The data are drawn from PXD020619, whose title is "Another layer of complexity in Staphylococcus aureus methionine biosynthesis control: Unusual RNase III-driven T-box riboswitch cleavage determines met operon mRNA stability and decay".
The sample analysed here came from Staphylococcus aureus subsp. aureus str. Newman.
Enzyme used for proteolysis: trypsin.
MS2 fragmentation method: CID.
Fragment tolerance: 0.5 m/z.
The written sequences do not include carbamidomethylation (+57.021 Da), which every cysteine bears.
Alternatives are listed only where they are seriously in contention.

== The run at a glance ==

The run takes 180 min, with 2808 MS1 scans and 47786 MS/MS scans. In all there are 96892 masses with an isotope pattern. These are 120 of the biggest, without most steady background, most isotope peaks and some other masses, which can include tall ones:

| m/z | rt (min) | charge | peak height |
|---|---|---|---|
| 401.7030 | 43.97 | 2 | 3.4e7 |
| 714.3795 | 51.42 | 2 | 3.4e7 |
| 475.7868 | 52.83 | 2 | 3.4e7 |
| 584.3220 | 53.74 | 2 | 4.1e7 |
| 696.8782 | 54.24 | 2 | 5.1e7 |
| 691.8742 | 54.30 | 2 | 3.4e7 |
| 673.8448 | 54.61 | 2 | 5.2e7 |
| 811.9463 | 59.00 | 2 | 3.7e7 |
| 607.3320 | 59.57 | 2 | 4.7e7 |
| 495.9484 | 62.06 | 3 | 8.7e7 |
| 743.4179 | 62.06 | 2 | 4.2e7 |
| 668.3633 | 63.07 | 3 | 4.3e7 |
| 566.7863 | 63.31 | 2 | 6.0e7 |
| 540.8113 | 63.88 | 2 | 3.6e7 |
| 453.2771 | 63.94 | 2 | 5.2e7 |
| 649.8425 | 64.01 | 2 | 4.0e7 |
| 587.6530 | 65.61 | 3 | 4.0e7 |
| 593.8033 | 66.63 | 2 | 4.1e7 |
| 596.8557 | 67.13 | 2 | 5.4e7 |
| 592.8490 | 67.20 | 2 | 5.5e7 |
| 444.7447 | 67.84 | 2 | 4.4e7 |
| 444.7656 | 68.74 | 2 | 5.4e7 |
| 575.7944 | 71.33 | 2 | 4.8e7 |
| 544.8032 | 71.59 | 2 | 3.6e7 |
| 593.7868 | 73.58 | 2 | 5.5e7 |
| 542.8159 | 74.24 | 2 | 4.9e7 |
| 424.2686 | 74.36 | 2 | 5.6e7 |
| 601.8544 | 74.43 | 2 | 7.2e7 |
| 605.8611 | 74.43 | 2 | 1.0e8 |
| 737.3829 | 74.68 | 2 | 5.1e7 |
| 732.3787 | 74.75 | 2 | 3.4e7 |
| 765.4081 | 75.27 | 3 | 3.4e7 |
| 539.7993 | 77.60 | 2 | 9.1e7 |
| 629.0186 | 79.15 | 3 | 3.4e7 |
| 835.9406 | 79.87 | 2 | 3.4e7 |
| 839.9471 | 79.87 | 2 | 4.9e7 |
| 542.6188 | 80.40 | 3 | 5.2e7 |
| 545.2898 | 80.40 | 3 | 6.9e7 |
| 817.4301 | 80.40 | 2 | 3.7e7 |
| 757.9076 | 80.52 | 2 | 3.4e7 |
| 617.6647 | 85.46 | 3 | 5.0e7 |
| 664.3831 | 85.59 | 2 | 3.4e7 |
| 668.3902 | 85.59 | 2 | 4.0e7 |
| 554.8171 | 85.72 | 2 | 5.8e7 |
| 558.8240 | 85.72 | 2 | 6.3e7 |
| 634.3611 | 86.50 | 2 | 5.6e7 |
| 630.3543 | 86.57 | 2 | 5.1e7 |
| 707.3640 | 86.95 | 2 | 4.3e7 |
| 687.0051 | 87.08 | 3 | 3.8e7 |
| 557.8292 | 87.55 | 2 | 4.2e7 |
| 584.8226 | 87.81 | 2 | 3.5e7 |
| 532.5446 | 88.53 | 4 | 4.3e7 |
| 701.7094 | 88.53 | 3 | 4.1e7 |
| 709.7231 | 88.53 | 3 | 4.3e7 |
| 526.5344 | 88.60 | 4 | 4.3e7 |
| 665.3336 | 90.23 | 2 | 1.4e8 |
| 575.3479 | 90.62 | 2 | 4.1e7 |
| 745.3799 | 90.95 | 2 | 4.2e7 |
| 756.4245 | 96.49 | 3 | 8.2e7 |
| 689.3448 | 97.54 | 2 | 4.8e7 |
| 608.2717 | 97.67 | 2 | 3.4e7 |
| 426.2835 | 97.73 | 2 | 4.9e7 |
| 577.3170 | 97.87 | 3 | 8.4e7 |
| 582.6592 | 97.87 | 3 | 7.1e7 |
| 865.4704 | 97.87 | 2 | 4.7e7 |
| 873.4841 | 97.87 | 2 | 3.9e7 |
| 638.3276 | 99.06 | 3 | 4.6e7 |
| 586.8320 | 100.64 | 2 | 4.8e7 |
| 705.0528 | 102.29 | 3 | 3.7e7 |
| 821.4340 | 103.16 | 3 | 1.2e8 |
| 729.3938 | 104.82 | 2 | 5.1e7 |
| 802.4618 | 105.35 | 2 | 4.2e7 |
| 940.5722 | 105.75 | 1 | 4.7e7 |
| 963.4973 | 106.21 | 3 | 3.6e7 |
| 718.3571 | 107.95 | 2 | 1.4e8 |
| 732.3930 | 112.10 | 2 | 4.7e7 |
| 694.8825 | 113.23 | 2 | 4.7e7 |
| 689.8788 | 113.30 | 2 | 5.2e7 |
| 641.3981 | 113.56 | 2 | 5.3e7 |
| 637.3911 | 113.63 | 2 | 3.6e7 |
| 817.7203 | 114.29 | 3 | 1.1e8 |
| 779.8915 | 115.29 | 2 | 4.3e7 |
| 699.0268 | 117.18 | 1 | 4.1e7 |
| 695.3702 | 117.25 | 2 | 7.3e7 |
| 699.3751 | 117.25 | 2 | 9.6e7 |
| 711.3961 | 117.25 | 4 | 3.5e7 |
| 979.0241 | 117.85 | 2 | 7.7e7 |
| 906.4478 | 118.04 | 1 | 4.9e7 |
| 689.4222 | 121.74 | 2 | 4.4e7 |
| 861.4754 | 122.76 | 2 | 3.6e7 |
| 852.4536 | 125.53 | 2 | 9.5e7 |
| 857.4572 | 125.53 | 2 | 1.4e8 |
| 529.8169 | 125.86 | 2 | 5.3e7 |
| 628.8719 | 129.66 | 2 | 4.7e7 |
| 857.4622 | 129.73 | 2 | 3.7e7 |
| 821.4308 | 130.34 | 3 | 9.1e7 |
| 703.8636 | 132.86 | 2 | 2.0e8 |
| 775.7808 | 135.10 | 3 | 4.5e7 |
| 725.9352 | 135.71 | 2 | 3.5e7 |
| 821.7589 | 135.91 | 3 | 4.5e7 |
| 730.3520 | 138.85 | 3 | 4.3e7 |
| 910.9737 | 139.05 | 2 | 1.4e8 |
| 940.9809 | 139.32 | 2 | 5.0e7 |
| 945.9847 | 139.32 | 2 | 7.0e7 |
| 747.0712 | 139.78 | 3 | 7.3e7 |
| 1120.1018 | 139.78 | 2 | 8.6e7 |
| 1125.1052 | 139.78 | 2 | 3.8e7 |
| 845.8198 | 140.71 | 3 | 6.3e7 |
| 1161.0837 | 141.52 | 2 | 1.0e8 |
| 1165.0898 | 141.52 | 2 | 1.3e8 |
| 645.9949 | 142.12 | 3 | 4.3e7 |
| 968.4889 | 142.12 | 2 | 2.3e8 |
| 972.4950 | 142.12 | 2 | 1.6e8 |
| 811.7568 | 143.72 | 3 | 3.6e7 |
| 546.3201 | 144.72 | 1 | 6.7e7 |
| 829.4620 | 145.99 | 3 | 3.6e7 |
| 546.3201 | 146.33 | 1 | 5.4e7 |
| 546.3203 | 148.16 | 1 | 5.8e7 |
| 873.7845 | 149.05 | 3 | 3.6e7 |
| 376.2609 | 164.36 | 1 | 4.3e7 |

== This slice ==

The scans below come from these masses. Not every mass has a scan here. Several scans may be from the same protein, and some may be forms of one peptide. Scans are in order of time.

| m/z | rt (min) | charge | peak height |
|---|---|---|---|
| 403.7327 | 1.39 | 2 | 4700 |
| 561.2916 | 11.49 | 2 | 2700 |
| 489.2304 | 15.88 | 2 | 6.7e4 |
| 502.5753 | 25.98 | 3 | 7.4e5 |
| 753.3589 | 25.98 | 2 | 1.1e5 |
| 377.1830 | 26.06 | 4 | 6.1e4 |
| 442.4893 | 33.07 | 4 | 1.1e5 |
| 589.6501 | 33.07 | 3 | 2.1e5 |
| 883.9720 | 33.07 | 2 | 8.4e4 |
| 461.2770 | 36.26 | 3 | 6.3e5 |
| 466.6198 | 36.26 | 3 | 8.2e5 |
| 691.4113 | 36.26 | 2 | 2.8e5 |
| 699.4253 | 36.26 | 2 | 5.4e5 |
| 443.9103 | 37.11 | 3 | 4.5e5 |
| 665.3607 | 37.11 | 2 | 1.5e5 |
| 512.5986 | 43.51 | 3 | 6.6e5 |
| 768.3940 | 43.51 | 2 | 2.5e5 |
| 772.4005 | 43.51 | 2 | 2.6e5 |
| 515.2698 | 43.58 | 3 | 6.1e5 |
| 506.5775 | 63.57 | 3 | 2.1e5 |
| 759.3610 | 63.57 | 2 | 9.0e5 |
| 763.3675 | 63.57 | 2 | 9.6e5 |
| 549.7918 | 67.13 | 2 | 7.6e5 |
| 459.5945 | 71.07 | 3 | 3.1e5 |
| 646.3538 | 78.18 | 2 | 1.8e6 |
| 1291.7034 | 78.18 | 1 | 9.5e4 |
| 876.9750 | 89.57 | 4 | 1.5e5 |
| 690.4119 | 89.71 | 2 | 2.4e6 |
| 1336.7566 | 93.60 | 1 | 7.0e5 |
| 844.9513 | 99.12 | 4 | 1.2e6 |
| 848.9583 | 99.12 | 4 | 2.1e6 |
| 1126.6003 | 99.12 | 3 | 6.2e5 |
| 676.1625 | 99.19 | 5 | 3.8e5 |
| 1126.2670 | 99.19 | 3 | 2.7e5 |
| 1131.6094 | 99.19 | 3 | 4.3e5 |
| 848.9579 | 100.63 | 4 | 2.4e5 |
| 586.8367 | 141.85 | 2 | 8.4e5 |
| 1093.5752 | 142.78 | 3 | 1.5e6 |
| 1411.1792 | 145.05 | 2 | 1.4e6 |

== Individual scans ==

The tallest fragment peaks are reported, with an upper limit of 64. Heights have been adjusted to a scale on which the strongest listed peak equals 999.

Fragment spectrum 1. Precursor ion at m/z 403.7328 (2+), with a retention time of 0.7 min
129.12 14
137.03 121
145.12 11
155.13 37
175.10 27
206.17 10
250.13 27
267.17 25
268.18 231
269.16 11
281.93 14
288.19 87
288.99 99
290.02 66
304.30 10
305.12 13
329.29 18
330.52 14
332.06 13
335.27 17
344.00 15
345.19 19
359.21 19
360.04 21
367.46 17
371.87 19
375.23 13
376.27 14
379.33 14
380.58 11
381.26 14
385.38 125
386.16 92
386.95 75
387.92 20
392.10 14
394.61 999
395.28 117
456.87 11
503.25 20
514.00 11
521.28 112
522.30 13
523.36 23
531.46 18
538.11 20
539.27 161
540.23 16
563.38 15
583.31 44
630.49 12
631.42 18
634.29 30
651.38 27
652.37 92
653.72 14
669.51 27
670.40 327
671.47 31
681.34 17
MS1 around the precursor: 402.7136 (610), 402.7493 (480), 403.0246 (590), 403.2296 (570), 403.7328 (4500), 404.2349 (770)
Interpreted peaks: 155.13 [y1], 268.18 [y2], 583.31 [y5], 670.40 [y6], 539.27 [b5], 652.37 [b6], 137.03 [y1-H2O], 250.13 [y2-H2O], 521.28 [b5-H2O], 634.29 [b6-H2O], 394.61 [prec-H2O^2+], 540.23 [b5 isotope], 671.47 [y6 isotope]
Peptide call: K(+8)SGEEIK(+8) (secure, 98%)

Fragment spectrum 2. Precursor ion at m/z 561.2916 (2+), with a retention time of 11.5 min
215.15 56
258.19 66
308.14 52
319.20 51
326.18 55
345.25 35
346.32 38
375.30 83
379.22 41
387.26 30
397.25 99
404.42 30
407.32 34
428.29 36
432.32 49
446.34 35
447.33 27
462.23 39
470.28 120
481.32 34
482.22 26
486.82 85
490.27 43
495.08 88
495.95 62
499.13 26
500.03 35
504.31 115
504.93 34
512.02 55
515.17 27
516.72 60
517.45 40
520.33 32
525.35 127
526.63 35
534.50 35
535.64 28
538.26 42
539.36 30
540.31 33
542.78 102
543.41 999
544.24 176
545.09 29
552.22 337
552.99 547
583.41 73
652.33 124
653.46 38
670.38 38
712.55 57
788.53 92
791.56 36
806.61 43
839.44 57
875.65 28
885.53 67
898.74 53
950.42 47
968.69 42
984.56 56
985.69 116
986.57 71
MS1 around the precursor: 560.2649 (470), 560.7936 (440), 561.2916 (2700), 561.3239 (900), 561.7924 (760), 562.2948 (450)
Against scan 1, the neutral mass is about 315.12 Da heavier. Shared peaks include that scan's b6. Moved by the same mass: scan 1's y1 to 470.28 (y4 here), y2 to 583.41 (y5 here), y6 to 985.69 (y9 here).
Interpreted peaks: 470.28 [y4], 583.41 [y5], 712.55 [y6], 985.69 [y9], 652.33 [b6], 788.53 [b7], 875.65 [b8], 552.22 [prec-H2O^2+], 653.46 [b6 isotope], 986.57 [y9 isotope]
Peptide call: K(+8)SGEEIK(+8)SNN (secure, 99%)

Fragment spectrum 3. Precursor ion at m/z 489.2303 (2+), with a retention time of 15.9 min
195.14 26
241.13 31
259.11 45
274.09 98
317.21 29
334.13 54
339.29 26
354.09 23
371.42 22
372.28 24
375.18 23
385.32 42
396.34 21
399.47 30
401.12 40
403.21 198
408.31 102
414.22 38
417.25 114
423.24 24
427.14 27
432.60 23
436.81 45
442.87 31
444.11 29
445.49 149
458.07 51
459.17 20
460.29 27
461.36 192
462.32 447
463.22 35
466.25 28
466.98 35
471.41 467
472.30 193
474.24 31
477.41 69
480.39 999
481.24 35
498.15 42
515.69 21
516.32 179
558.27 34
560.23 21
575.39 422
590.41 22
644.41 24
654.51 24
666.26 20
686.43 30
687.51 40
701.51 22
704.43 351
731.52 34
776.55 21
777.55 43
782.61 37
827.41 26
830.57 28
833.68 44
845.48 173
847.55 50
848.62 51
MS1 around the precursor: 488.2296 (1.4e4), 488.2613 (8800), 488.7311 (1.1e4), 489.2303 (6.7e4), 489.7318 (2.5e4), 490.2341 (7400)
Interpreted peaks: 334.13 [y3], 462.32 [y4], 575.39 [y5], 704.43 [y6], 417.25 [y7^2+], 274.09 [b3], 403.21 [b4], 516.32 [b5], 644.41 [b6], 731.52 [b7], 845.48 [b8], 317.21 [y3-NH3], 686.43 [y6-H2O], 408.31 [y7-H2O^2+], 827.41 [b8-H2O], 480.39 [prec-H2O^2+], 463.22 [y4 isotope]
Peptide call: SGEEIKSNN (secure, 99%)

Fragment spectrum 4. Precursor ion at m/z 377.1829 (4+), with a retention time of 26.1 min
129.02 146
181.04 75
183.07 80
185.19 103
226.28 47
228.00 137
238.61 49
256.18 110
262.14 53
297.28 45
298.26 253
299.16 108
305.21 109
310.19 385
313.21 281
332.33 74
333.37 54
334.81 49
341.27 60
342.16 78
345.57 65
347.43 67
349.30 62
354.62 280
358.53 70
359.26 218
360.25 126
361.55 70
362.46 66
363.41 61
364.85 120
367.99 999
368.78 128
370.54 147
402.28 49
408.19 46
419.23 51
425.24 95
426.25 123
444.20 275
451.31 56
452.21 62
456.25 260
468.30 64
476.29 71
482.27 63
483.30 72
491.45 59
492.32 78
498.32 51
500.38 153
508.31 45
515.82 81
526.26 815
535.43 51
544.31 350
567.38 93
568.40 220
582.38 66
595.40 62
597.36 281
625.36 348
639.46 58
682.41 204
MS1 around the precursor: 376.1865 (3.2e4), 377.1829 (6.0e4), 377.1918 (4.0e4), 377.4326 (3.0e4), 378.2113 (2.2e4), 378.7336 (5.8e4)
Interpreted peaks: 185.19 [y1], 256.18 [y2], 419.23 [y3], 476.29 [y4], 492.32 [y9^2+], 452.21 [b4], 515.82 [b10^2+], 544.31 [b11^2+]
Peptide call: HEQGAVHAAEGYAR(+10) (probable, 95%)

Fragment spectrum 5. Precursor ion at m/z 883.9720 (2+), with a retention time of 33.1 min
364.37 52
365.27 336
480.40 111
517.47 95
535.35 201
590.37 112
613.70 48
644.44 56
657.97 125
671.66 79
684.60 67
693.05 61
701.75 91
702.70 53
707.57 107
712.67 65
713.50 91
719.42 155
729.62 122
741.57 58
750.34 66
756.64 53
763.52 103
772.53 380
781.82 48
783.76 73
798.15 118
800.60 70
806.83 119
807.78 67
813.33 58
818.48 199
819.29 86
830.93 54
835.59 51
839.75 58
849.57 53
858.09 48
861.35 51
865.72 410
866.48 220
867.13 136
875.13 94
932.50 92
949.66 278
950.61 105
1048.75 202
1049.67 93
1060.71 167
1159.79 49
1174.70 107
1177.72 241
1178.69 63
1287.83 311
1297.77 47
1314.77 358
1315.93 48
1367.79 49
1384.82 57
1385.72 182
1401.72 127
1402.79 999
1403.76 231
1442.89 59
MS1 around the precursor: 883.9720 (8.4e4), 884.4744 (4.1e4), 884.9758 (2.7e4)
Interpreted peaks: 365.27 [y3], 480.40 [y4], 707.57 [y6], 835.59 [y7], 949.66 [y8], 1048.75 [y9], 1177.72 [y10], 1314.77 [y11], 657.97 [y11^2+], 1442.89 [y12], 772.53 [y13^2+], 590.37 [b5], 719.42 [b6], 818.48 [b7], 932.50 [b8], 1060.71 [b9], 1174.70 [b10], 1287.83 [b11], 644.44 [b11^2+], 1402.79 [b12], 1159.79 [y10-H2O], 1297.77 [y11-NH3], 763.52 [y13-H2O^2+], 800.60 [b7-H2O], 1384.82 [b12-H2O], 1385.72 [b12-NH3], 875.13 [prec-H2O^2+], 819.29 [b7 isotope], 950.61 [y8 isotope], 1049.67 [y9 isotope], 1178.69 [y10 isotope], 1315.93 [y11 isotope], 1403.76 [b12 isotope]
Peptide call: SK(+8)TQHEVNQNIDPLK(+8) (secure, 99%)

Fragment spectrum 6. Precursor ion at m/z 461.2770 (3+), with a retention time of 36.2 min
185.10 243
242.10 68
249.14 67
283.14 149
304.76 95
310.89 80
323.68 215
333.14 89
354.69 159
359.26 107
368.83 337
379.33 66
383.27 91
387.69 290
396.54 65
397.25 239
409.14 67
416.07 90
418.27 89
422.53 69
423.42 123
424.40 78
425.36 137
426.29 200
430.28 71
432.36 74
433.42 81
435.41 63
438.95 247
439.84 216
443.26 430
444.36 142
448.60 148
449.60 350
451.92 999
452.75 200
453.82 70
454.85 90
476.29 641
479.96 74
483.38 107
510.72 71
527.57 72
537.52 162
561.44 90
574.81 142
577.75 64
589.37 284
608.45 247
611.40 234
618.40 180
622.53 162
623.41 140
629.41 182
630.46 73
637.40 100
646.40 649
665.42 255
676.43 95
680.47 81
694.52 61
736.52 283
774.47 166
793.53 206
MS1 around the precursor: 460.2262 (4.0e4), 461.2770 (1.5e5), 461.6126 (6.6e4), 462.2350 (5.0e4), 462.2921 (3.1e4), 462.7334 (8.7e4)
Interpreted peaks: 476.29 [y4], 589.37 [y5], 646.40 [y6], 359.26 [y7^2+], 774.47 [y8], 387.69 [y8^2+], 423.42 [y9^2+], 479.96 [y10^2+], 608.45 [b6], 304.76 [b6^2+], 665.42 [b7], 736.52 [b8], 368.83 [b8^2+], 793.53 [b9], 397.25 [b9^2+], 574.81 [b12^2+], 618.40 [b13^2+ or y13-H2O^2+]
Peptide call: KPVVLAGAGINQSK (secure, 99%)

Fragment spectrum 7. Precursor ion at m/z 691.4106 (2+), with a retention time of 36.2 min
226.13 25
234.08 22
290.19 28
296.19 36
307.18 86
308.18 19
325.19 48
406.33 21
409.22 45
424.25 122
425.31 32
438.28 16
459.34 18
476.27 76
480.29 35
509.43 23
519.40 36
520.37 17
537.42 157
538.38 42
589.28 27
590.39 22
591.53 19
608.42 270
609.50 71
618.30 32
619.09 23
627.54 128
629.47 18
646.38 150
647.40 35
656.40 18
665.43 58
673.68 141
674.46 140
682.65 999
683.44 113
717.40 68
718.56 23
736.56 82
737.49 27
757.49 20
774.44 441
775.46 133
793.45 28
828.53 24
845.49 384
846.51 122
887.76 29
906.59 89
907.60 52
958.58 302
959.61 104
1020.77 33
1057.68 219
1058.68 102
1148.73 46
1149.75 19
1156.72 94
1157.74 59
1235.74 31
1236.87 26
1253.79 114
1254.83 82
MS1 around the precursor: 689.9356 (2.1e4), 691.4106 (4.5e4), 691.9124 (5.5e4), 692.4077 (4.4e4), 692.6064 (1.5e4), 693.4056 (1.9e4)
Same neutral mass as scan 6, in a different charge state and at about the same time. The peaks in common include scan 6's b6, b7, b8, b9, y4, y5, y6 and y8.
Interpreted peaks: 234.08 [y2], 476.27 [y4], 589.28 [y5], 646.38 [y6], 717.40 [y7], 774.44 [y8], 845.49 [y9], 958.58 [y10], 1057.68 [y11], 1156.72 [y12], 1253.79 [y13], 627.54 [y13^2+], 226.13 [b2], 325.19 [b3], 424.25 [b4], 537.42 [b5], 608.42 [b6], 665.43 [b7], 736.56 [b8], 793.45 [b9], 906.59 [b10], 1020.77 [b11], 1148.73 [b12], 828.53 [y9-NH3], 307.18 [b3-H2O], 406.33 [b4-H2O], 519.40 [b5-H2O], 509.43 [a5], 682.65 [prec-H2O^2+], 425.31 [b4 isotope], 538.38 [b5 isotope], 609.50 [b6 isotope], 737.49 [b8 isotope], 775.46 [y8 isotope], 846.51 [y9 isotope], 907.60 [b10 isotope], 959.61 [y10 isotope], 1058.68 [y11 isotope], 1149.75 [b12 isotope], 1157.74 [y12 isotope], 1254.83 [y13 isotope]
Peptide call: KPVVLAGAGINQSK (secure, 99%)

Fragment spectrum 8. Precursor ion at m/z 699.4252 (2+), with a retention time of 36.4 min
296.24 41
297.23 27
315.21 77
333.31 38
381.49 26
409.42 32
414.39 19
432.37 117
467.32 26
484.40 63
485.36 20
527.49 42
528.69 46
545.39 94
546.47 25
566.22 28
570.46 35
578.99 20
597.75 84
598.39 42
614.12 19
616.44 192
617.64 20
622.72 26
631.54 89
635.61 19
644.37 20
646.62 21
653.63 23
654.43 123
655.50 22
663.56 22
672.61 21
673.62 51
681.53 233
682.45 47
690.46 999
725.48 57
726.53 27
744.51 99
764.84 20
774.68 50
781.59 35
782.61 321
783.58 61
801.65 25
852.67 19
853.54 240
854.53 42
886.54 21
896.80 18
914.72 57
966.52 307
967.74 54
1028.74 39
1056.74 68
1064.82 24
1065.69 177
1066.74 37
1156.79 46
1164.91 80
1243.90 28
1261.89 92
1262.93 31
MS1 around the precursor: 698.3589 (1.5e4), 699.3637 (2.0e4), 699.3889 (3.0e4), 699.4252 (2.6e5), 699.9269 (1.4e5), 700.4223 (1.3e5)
Interpreted peaks: 484.40 [y4], 654.43 [y6], 725.48 [y7], 782.61 [y8], 853.54 [y9], 966.52 [y10], 1065.69 [y11], 1261.89 [y13], 631.54 [y13^2+], 333.31 [b3], 432.37 [b4], 545.39 [b5], 616.44 [b6], 673.62 [b7], 744.51 [b8], 801.65 [b9], 914.72 [b10], 1028.74 [b11], 1156.79 [b12], 467.32 [y4-NH3], 315.21 [b3-H2O], 414.39 [b4-H2O], 527.49 [b5-H2O], 598.39 [b6-H2O], 896.80 [b10-H2O], 690.46 [prec-H2O^2+], 485.36 [y4 isotope], 546.47 [b5 isotope], 854.53 [y9 isotope], 1066.74 [y11 isotope], 1262.93 [y13 isotope]
Peptide call: K(+8)PVVLAGAGINQSK(+8) (secure, 99%)

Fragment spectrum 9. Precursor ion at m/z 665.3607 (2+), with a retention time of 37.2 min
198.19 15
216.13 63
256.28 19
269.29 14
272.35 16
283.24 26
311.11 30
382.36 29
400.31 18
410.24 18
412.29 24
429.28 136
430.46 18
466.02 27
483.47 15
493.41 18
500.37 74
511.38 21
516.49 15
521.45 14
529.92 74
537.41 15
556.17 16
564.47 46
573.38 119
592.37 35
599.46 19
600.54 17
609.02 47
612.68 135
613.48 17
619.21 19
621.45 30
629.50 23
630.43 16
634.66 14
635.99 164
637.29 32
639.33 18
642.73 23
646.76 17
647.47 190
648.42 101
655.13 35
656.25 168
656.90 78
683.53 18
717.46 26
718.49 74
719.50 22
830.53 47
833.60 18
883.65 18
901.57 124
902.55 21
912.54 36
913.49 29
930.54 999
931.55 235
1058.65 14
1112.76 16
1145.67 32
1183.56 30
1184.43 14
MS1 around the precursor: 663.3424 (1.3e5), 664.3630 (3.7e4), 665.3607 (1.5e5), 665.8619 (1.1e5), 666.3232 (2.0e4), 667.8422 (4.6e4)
Interpreted peaks: 429.28 [y4], 500.37 [y5], 647.47 [y6], 718.49 [y7], 930.54 [y9], 466.02 [y9^2+], 529.92 [y10^2+], 1145.67 [y11], 573.38 [y11^2+], 609.02 [y12^2+], 830.53 [b8], 901.57 [b9], 1183.56 [b12], 592.37 [b12^2+], 412.29 [y4-NH3], 629.50 [y6-H2O], 912.54 [y9-H2O], 564.47 [y11-H2O^2+], 382.36 [b4-H2O], 656.25 [prec-H2O^2+], 430.46 [y4 isotope], 648.42 [y6 isotope], 719.50 [y7 isotope], 902.55 [b9 isotope], 931.55 [y9 isotope], 1184.43 [b12 isotope]
Peptide call: LASKPDAFAPNAK (secure, 99%)

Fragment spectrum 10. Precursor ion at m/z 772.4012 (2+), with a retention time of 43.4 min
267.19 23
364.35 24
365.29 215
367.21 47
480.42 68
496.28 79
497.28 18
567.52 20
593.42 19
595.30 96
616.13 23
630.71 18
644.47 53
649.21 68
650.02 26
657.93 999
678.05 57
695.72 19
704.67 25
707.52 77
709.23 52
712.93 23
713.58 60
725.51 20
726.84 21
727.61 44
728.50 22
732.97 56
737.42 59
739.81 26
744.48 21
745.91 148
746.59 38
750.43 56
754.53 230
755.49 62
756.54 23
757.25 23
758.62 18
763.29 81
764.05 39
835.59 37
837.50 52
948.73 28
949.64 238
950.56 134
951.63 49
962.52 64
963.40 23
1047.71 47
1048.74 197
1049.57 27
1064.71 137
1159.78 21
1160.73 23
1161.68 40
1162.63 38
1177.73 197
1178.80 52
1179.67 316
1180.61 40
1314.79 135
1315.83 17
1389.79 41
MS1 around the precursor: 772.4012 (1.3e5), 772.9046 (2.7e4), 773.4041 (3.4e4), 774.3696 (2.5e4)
Compared with scan 5, this peptide measures about 223.14 Da lighter. Shared peaks include scan 5's y4, y6, y7, y8, y9, y10, y11 and y11^2+. Moved by the same mass: scan 5's b5 to 367.21 (b3 here), b6 to 496.28 (b4 here), b7 to 595.30 (b5 here), b9 to 837.50 (b7 here), b11 to 1064.71 (b9 here).
Interpreted peaks: 365.29 [y3], 480.42 [y4], 593.42 [y5], 707.52 [y6], 835.59 [y7], 949.64 [y8], 1048.74 [y9], 1177.73 [y10], 1314.79 [y11], 657.93 [y11^2+], 367.21 [b3], 496.28 [b4], 595.30 [b5], 837.50 [b7], 1064.71 [b9], 1179.67 [b10], 1389.79 [b12], 1159.78 [y10-H2O], 1160.73 [y10-NH3], 1047.71 [b9-NH3], 1161.68 [b10-H2O], 763.29 [prec-H2O^2+], 497.28 [b4 isotope], 950.56 [y8 isotope], 1049.57 [y9 isotope], 1178.80 [y10 isotope], 1180.61 [b10 isotope], 1315.83 [y11 isotope]
Peptide call: TQHEVNQNIDPLK(+8) (secure, 99%)

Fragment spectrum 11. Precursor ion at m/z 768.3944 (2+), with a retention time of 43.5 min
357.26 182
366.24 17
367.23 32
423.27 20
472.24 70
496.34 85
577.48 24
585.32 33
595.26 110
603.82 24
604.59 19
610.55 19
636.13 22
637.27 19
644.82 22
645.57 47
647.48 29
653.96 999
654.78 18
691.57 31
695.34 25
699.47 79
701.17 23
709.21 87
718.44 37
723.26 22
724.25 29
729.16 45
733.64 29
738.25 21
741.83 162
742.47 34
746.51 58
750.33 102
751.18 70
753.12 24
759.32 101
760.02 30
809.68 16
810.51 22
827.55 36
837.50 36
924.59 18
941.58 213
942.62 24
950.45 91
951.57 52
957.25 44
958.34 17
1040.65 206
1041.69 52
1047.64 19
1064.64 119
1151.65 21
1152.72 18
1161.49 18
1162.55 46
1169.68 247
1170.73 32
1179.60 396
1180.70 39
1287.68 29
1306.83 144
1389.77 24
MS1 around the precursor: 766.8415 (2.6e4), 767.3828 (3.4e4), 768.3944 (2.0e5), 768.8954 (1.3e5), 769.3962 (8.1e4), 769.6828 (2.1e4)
Relative to scan 10, this peptide measures about 8.01 Da lighter. The peaks in common include that scan's b3, b4, b5, b7, b9, b10 and b12. Moved by the same mass: scan 10's y3 to 357.26, y4 to 472.24, y6 to 699.47, y7 to 827.55, y8 to 941.58.
Interpreted peaks: 357.26 [y3], 472.24 [y4], 699.47 [y6], 827.55 [y7], 941.58 [y8], 1040.65 [y9], 1169.68 [y10], 1306.83 [y11], 653.96 [y11^2+], 367.23 [b3], 496.34 [b4], 595.26 [b5], 837.50 [b7], 1064.64 [b9], 1179.60 [b10], 1389.77 [b12], 810.51 [y7-NH3], 577.48 [b5-H2O], 1162.55 [b10-NH3], 709.21 [b6 or y12-H2O^2+], 759.32 [prec-H2O^2+], 942.62 [y8 isotope], 1041.69 [y9 isotope], 1170.73 [y10 isotope], 1180.70 [b10 isotope]
Peptide call: TQHEVNQNIDPLK (secure, 99%)

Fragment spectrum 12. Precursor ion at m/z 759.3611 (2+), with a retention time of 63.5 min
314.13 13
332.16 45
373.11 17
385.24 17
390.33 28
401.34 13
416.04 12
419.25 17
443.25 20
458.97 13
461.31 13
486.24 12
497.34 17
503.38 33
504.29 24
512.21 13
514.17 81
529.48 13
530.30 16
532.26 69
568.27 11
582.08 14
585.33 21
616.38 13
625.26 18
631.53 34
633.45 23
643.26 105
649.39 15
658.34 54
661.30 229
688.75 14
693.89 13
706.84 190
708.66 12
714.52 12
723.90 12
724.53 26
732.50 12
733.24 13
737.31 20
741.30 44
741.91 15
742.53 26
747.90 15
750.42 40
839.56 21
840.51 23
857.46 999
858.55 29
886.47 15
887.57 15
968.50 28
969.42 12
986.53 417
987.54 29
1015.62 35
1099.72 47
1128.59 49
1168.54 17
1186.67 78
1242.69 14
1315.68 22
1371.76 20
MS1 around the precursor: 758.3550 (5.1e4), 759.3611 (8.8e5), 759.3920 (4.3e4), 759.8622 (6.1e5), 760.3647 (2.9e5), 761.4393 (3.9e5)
Interpreted peaks: 390.33 [y3], 503.38 [y4], 631.53 [y5], 857.46 [y7], 986.53 [y8], 1099.72 [y9], 1186.67 [y10], 1315.68 [y11], 658.34 [y11^2+], 332.16 [b3], 532.26 [b5], 661.30 [b6], 1015.62 [b9], 1128.59 [b10], 839.56 [y7-H2O], 840.51 [y7-NH3], 968.50 [y8-H2O], 514.17 [b5-H2O], 643.26 [b6-H2O], 633.45 [a6], 750.42 [prec-H2O^2+], 858.55 [y7 isotope], 969.42 [y8-H2O isotope]
Peptide call: MAESLEPEQLNEK (secure, 99%)

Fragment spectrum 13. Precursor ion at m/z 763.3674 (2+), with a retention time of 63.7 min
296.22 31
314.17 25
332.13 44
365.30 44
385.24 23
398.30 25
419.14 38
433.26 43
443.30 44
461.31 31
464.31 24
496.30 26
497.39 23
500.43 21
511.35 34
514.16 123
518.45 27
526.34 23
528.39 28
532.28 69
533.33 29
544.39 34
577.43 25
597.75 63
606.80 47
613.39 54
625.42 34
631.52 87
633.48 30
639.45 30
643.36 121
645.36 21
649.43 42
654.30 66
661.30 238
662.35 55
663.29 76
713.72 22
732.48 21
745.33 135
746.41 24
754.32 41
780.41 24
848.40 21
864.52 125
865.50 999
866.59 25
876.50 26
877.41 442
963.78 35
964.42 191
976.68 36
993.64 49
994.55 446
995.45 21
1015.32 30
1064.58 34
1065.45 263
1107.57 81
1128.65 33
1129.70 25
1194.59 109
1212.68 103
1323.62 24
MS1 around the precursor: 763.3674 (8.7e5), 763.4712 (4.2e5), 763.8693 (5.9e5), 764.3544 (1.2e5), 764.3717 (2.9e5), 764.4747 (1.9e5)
Compared with scan 12, this peptide measures about 8.01 Da heavier. Shared peaks include that scan's b3, b5, b6 and b10. Shifted by that mass: that scan's y3 to 398.30, y4 to 511.35, y5 to 639.45, y7 to 865.50, y8 to 994.55.
Interpreted peaks: 398.30 [y3], 511.35 [y4], 639.45 [y5], 865.50 [y7], 433.26 [y7^2+], 994.55 [y8], 1107.57 [y9], 1194.59 [y10], 1323.62 [y11], 332.13 [b3], 419.14 [b4], 532.28 [b5], 661.30 [b6], 1128.65 [b10], 848.40 [y7-NH3], 314.17 [b3-H2O], 514.16 [b5-H2O], 643.36 [b6-H2O], 533.33 [b5 isotope], 866.59 [y7 isotope], 995.45 [y8 isotope], 1129.70 [b10 isotope]
Peptide call: MAESLEPEQLNEK(+8) (secure, 99%)

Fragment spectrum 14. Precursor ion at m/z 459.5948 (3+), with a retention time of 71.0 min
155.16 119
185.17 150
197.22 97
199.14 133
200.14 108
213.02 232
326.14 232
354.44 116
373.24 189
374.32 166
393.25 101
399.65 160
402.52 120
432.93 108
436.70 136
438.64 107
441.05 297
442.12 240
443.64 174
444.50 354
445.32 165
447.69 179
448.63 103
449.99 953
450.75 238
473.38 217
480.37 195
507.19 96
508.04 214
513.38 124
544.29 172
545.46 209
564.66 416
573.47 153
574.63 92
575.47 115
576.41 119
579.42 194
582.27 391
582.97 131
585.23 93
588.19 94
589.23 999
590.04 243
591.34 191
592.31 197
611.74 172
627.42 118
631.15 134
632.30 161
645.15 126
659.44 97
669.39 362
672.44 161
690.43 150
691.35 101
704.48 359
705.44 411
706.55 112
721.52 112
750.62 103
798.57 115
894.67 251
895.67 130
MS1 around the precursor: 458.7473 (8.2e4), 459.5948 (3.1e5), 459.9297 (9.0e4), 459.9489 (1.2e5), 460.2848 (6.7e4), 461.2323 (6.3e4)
Interpreted peaks: 155.16 [y1], 513.38 [y4], 669.39 [y6], 798.57 [y7], 480.37 [b4], 579.42 [b5], 432.93 [b8^2+]
Peptide call: DR(+10)VVVEGVNIMK(+8) (secure, 98%)

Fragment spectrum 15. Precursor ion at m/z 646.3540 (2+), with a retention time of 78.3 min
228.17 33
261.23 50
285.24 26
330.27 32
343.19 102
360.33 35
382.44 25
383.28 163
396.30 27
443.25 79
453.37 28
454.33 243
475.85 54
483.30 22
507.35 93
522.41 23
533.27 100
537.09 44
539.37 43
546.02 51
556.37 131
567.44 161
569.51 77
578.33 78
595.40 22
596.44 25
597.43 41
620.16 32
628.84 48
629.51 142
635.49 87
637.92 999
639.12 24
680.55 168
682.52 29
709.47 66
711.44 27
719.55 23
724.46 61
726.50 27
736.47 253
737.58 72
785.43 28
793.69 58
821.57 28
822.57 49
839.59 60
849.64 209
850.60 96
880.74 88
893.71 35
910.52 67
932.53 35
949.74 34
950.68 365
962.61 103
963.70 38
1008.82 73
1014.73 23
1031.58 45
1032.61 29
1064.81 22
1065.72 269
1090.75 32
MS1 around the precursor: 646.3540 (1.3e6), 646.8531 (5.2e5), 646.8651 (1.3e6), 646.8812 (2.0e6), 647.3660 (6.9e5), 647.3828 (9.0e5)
Interpreted peaks: 261.23 [y2], 360.33 [y3], 507.35 [y4], 635.49 [y5], 736.47 [y6], 849.64 [y7], 962.61 [y8], 1090.75 [y9], 330.27 [b3], 443.25 [b4], 556.37 [b5], 785.43 [b7], 932.53 [b8], 1031.58 [b9], 343.19 [y3-NH3], 539.37 [b5-NH3], 737.58 [y6 isotope], 850.60 [y7 isotope], 963.70 [y8 isotope], 1032.61 [b9 isotope]
Peptide call: SNQLLTQFVNK (secure, 99%)

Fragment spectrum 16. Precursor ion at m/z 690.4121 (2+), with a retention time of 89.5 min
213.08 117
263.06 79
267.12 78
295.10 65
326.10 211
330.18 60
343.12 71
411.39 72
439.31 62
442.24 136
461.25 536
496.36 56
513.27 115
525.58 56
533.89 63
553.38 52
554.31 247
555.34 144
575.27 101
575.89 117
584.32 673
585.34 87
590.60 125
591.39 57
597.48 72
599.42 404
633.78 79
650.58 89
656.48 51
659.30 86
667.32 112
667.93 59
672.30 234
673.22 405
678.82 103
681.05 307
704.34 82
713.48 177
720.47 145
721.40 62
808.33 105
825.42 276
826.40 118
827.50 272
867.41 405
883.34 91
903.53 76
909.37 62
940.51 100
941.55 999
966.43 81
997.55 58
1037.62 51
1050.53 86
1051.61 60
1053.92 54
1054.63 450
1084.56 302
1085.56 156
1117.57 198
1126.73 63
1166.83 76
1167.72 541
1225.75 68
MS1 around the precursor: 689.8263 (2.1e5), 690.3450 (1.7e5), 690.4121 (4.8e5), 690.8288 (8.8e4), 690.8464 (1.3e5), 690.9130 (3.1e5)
Interpreted peaks: 442.24 [y4], 555.34 [y5], 656.48 [y6], 713.48 [y7], 827.50 [y8], 941.55 [y9], 1054.63 [y10], 1167.72 [y11], 584.32 [y11^2+], 213.08 [b2], 439.31 [b4], 553.38 [b5], 667.32 [b6], 825.42 [b8], 1126.73 [b11], 1225.75 [b12], 1037.62 [y10-NH3], 411.39 [a4], 681.05 [prec-H2O^2+], 826.40 [b8 isotope]
Peptide call: IVLINNGTLGMVK(+8) (secure, 99%)

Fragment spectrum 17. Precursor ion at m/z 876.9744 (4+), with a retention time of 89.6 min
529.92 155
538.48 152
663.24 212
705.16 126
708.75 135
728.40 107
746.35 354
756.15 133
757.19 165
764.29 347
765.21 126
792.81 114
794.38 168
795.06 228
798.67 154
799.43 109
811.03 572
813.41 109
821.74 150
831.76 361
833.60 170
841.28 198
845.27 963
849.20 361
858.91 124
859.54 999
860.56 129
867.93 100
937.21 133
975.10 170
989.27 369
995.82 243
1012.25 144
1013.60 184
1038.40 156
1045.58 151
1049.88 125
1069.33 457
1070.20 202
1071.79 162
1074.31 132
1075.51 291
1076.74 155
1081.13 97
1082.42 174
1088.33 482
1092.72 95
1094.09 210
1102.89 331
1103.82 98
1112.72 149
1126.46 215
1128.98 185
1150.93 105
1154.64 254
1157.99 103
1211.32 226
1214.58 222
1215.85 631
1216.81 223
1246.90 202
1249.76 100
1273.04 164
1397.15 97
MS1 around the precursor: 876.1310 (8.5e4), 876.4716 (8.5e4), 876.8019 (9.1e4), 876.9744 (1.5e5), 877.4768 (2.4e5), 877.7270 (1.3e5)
Interpreted peaks: 1013.60 [y9], 1112.72 [y10], 1249.76 [y11], 867.93 [y16^2+], 989.27 [y18^2+], 1045.58 [y19^2+], 1074.31 [y20^2+], 1102.89 [y21^2+], 1215.85 [y23^2+], 811.03 [y23^3+], 1273.04 [y24^2+], 849.20 [y24^3+], 1075.51 [b9], 538.48 [b9^2+], 821.74 [b15^2+], 1128.98 [b21^2+], 1246.90 [b23^2+], 831.76 [b23^3+], 1088.33 [b30^3+], 1154.64 [b10-H2O]
Peptide call: KHQKPTQLNPEGGILETEAAIHVSNVQLLDPK (secure, 99%)

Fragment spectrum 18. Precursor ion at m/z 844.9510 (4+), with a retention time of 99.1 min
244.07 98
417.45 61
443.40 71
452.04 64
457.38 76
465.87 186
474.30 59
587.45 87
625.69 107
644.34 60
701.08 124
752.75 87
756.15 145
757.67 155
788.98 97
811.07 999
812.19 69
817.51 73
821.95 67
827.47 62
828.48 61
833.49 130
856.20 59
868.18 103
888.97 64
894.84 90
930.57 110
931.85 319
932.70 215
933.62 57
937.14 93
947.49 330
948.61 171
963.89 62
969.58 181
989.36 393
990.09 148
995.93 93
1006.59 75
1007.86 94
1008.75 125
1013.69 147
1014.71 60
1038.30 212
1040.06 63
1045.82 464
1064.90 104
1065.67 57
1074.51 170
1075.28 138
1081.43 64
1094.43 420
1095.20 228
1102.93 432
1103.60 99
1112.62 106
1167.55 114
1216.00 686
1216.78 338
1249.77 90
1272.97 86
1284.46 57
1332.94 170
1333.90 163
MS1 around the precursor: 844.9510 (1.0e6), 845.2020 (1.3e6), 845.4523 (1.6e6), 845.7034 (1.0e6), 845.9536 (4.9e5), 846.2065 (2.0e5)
Against scan 17, the neutral mass is about 128.09 Da lighter. The peaks in common include scan 17's y16^2+, y18^2+, y19^2+, y20^2+, y21^2+, y23^2+, y23^3+ and y24^2+. Shifted by that mass, divided by the ion's charge: scan 17's b9 to 947.49 (b8 here), b15^2+ to 757.67 (b14^2+ here), b21^2+ to 1064.90 (b20^2+ here), b23^3+ to 788.98 (b22^3+ here).
Interpreted peaks: 244.07 [y2], 1013.69 [y9], 1112.62 [y10], 1249.77 [y11], 817.51 [y15^2+], 868.18 [y16^2+], 989.36 [y18^2+], 1045.82 [y19^2+], 1074.51 [y20^2+], 1102.93 [y21^2+], 1167.55 [y22^2+], 1216.00 [y23^2+], 811.07 [y23^3+], 1272.97 [y24^2+], 1038.30 [y29^3+], 833.49 [b7], 417.45 [b7^2+], 947.49 [b8], 587.45 [b10^2+], 644.34 [b12^2+], 701.08 [b13^2+], 757.67 [b14^2+], 821.95 [b15^2+], 937.14 [b17^2+], 1007.86 [b19^2+], 1064.90 [b20^2+], 788.98 [b22^3+], 1332.94 [b25^2+], 888.97 [b25^3+], 931.85 [b26^3+], 969.58 [b27^3+], 930.57 [b8-NH3], 948.61 [b8 isotope], 1014.71 [y9 isotope]
Peptide call: HQKPTQLNPEGGILETEAAIHVSNVQLLDPK (secure, 99%)

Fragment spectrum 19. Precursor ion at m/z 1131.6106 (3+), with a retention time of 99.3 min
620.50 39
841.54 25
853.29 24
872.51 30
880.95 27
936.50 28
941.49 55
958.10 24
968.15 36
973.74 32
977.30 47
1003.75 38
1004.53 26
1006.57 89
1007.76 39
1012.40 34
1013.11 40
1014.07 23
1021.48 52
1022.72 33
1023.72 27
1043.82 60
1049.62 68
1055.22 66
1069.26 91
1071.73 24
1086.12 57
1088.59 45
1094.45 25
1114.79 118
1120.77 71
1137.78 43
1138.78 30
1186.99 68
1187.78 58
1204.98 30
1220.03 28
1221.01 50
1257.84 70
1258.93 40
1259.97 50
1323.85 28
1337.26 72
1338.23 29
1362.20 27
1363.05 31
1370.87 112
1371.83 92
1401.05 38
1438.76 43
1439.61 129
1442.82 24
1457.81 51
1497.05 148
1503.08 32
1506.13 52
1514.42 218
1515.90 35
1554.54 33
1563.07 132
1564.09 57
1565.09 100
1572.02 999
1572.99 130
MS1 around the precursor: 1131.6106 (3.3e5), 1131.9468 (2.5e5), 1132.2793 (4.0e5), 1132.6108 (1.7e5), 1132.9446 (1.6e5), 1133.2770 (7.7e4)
Interpreted peaks: 1120.77 [y10], 1257.84 [y11], 1370.87 [y12], 841.54 [b7], 1401.05 [b26^2+], 1258.93 [y11 isotope], 1371.83 [y12 isotope]
Peptide call: HQK(+8)PTQLNPEGGILETEAAIHVSNVQLLDPK(+8) (probable, 90%)

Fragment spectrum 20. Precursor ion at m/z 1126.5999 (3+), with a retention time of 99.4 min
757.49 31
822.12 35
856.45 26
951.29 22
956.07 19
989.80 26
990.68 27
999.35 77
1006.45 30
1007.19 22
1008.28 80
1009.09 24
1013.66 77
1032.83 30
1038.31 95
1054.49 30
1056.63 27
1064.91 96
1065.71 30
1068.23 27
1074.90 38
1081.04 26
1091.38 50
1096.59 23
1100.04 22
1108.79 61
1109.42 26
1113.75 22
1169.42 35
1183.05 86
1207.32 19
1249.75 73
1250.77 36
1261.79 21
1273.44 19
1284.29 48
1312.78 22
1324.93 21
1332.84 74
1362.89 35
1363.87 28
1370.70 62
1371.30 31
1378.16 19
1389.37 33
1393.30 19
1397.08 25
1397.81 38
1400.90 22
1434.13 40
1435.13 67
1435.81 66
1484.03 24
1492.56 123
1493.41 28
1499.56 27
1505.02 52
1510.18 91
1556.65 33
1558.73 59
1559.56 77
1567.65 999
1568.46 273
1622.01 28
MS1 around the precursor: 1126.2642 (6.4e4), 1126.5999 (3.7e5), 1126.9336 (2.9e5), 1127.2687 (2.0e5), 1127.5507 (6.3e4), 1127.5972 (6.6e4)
Interpreted peaks: 1013.66 [y9], 1249.75 [y11], 1362.89 [y12], 1505.02 [y14], 1492.56 [y28^2+], 1556.65 [y29^2+], 1038.31 [y29^3+], 1400.90 [b13], 822.12 [b15^2+], 1008.28 [b19^2+], 1064.91 [b20^2+], 1183.05 [b22^2+], 1332.84 [b25^2+], 1510.18 [b28^2+], 1567.65 [b29^2+], 1250.77 [y11 isotope], 1363.87 [y12 isotope]
Peptide call: HQKPTQLNPEGGILETEAAIHVSNVQLLDPK as its M+1 isotope (favoured, 65%)

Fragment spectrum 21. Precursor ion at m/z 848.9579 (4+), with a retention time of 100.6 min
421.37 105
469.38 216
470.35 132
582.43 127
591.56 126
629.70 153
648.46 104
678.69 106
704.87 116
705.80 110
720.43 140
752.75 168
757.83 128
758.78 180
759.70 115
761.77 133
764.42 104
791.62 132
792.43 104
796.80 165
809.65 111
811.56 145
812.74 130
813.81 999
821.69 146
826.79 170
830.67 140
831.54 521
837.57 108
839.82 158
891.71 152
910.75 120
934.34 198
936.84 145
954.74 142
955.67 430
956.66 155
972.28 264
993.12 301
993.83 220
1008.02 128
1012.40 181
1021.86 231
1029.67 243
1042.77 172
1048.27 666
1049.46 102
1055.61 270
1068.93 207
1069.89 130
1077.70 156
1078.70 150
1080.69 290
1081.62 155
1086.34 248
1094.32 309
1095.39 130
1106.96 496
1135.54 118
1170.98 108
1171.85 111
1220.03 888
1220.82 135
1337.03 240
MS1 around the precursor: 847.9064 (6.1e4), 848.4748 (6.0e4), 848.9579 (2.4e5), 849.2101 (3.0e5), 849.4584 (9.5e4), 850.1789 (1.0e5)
Interpreted peaks: 1021.86 [y9], 629.70 [y11^2+], 821.69 [y15^2+], 936.84 [y17^2+], 993.12 [y18^2+], 1106.96 [y21^2+], 1220.03 [y23^2+], 813.81 [y23^3+], 421.37 [b7^2+], 955.67 [b8], 591.56 [b10^2+], 648.46 [b12^2+], 761.77 [b14^2+], 1012.40 [b19^2+], 1068.93 [b20^2+], 1337.03 [b25^2+], 1048.27 [b29^3+], 956.66 [b8 isotope]
Peptide call: HQK(+8)PTQLNPEGGILETEAAIHVSNVQLLDPK(+8) (secure, 99%)

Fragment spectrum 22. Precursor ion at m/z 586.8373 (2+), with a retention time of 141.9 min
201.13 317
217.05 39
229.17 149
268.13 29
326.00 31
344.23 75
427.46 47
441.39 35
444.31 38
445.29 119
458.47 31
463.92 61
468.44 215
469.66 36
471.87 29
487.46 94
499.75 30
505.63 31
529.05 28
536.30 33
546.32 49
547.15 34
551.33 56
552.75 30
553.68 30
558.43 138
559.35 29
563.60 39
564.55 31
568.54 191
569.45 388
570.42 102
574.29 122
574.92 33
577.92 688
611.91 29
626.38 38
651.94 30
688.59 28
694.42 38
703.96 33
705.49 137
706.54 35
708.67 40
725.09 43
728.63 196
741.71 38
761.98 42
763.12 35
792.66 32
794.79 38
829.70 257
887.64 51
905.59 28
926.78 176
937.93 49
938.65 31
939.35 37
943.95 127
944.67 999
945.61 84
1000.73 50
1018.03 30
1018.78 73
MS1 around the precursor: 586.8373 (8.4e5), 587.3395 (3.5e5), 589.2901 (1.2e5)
Interpreted peaks: 468.44 [y4], 728.63 [y6], 829.70 [y7], 944.67 [y8], 229.17 [b2], 344.23 [b3], 445.29 [b4], 705.49 [b6], 905.59 [b8], 1018.78 [b9], 563.60 [y5-H2O], 574.29 [b5-H2O], 887.64 [b8-H2O], 1000.73 [b9-H2O], 201.13 [a2], 577.92 [prec-H2O^2+], 706.54 [b6 isotope], 945.61 [y8 isotope]
Peptide call: DIDTFISLLK(+8) (secure, 99%)

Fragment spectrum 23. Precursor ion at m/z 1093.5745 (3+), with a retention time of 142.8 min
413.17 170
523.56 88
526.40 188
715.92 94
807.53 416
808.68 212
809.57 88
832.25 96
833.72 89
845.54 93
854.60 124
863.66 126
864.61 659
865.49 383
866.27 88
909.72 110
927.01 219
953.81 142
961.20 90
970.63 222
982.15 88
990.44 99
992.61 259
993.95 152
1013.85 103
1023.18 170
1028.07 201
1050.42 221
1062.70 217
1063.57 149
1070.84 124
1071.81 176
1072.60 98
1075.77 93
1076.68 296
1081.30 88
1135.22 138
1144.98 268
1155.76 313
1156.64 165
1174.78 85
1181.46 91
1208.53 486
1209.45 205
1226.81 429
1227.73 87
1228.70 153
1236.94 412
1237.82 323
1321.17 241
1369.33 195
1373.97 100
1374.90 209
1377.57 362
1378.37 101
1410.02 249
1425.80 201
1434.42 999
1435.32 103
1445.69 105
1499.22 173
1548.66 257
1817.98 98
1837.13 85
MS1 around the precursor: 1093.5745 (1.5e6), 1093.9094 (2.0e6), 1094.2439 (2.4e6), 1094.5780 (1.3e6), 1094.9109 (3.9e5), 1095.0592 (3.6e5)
Interpreted peaks: 413.17 [y3], 526.40 [y4], 807.53 [y7], 864.61 [y8], 992.61 [y9], 1155.76 [y10], 1226.81 [y11], 953.81 [b17^2+], 1062.70 [b19^2+], 1208.53 [b21^2+], 1236.94 [b22^2+], 1377.57 [b25^2+], 863.66 [y16-H2O^2+], 1817.98 [b16-NH3], 1135.22 [b20-H2O^2+], 808.68 [y7 isotope], 865.49 [y8 isotope], 1156.64 [y10 isotope], 1227.73 [y11 isotope]
Peptide call: GFLIDK(+8)PEQLEEQLDAAFAYQGPALIEVR(+10) (probable, 90%)

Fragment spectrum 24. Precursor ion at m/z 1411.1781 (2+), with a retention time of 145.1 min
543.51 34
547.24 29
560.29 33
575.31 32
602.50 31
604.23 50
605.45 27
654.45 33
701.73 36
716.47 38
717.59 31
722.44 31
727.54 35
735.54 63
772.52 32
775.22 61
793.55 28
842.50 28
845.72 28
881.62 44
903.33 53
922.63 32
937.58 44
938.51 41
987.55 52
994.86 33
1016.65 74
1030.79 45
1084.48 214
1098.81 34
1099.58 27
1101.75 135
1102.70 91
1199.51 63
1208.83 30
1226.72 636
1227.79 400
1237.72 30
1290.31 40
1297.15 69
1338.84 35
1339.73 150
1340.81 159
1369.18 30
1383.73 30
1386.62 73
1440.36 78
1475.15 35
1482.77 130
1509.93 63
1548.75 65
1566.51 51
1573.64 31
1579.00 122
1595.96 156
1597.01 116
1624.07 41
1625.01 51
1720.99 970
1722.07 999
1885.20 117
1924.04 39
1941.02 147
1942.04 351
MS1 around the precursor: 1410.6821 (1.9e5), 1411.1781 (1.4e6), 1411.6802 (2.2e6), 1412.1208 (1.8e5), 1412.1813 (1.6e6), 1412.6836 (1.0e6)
Interpreted peaks: 1016.65 [y8], 1226.72 [y10], 1339.73 [y11], 1509.93 [y13], 1624.07 [y15], 1720.99 [y16], 1941.02 [y18], 881.62 [b7], 1101.75 [b9], 1383.73 [b13], 1482.77 [b14], 1595.96 [b15], 1208.83 [y10-H2O], 1924.04 [y18-NH3], 604.23 [b5-NH3], 716.47 [b6-H2O], 1084.48 [b9-NH3], 1237.72 [b11-H2O], 1579.00 [b15-NH3], 1102.70 [b9 isotope], 1227.79 [y10 isotope], 1597.01 [b15 isotope], 1625.01 [y15 isotope], 1722.07 [y16 isotope]
Peptide call: ENVDYLFGYPGGAVLPLYDTFYDGK(+8) (probable, 90%)

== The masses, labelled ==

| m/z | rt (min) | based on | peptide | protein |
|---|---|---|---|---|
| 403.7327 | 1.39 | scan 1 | K(+8)SGEEIK(+8) | rplX |
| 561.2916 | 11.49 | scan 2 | K(+8)SGEEIK(+8)SNN | rplX |
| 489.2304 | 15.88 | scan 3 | SGEEIKSNN | rplX |
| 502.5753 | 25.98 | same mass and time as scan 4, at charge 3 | HEQGAVHAAEGYAR(+10) | ilvB |
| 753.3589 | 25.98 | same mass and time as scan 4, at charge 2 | HEQGAVHAAEGYAR(+10) | ilvB |
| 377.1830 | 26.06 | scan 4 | HEQGAVHAAEGYAR(+10) | ilvB |
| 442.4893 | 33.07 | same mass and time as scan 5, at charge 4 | SK(+8)TQHEVNQNIDPLK(+8) | ilvB |
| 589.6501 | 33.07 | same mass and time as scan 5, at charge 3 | SK(+8)TQHEVNQNIDPLK(+8) | ilvB |
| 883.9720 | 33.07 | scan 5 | SK(+8)TQHEVNQNIDPLK(+8) | ilvB |
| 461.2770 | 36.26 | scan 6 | KPVVLAGAGINQSK | ilvB |
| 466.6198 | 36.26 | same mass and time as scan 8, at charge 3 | K(+8)PVVLAGAGINQSK(+8) | ilvB |
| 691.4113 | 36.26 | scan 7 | KPVVLAGAGINQSK | ilvB |
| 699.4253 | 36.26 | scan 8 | K(+8)PVVLAGAGINQSK(+8) | ilvB |
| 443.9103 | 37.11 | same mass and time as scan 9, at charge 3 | LASKPDAFAPNAK | ilvB |
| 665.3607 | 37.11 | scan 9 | LASKPDAFAPNAK | ilvB |
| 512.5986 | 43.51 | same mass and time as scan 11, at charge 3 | TQHEVNQNIDPLK | ilvB |
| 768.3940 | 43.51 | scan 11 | TQHEVNQNIDPLK | ilvB |
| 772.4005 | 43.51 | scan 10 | TQHEVNQNIDPLK(+8) | ilvB |
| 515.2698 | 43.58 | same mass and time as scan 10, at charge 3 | TQHEVNQNIDPLK(+8) | ilvB |
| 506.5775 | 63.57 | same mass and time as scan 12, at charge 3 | MAESLEPEQLNEK | ilvB |
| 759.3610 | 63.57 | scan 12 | MAESLEPEQLNEK | ilvB |
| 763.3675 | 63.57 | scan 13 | MAESLEPEQLNEK(+8) | ilvB |
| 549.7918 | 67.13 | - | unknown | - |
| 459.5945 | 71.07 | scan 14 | DR(+10)VVVEGVNIMK(+8) | rplX |
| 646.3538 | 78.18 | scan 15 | SNQLLTQFVNK | ilvB |
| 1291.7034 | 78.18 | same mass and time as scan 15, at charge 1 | SNQLLTQFVNK | ilvB |
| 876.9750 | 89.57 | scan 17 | KHQKPTQLNPEGGILETEAAIHVSNVQLLDPK | rplX |
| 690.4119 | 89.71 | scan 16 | IVLINNGTLGMVK(+8) | ilvB |
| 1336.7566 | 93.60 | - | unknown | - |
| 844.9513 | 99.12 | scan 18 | HQKPTQLNPEGGILETEAAIHVSNVQLLDPK | rplX |
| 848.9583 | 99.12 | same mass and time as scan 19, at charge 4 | HQK(+8)PTQLNPEGGILETEAAIHVSNVQLLDPK(+8) | rplX |
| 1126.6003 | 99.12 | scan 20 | HQKPTQLNPEGGILETEAAIHVSNVQLLDPK as its M+1 isotope (uncertain) | rplX, if the peptide is right |
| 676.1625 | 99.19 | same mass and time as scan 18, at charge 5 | HQKPTQLNPEGGILETEAAIHVSNVQLLDPK | rplX |
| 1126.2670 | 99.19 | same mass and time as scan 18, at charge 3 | HQKPTQLNPEGGILETEAAIHVSNVQLLDPK | rplX |
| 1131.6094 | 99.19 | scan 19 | HQK(+8)PTQLNPEGGILETEAAIHVSNVQLLDPK(+8) | rplX |
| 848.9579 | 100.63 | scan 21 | HQK(+8)PTQLNPEGGILETEAAIHVSNVQLLDPK(+8) | rplX |
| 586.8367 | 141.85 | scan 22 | DIDTFISLLK(+8) | ilvB |
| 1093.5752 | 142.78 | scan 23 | GFLIDK(+8)PEQLEEQLDAAFAYQGPALIEVR(+10) | ilvB |
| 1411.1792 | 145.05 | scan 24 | ENVDYLFGYPGGAVLPLYDTFYDGK(+8) | ilvB |

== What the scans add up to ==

- Scans 1, 2, 3, 14, 17, 18, 19 and 21: 6 peptides of Large ribosomal subunit protein uL24 (rplX, A6QJ81). These scans cover residues 31-74 and 96-105 of its 105 residues. Scan 20 may belong here too.
- Scans 4, 5, 6, 7, 8, 9, 10, 11, 12, 13, 15, 16, 22, 23 and 24: 11 peptides of Acetolactate synthase (ilvB, A0A0H3K9N7). These scans cover residues 2-29, 48-72, 80-93, 223-232, 236-260, 315-327, 493-505 and 538-566 of its 589 residues.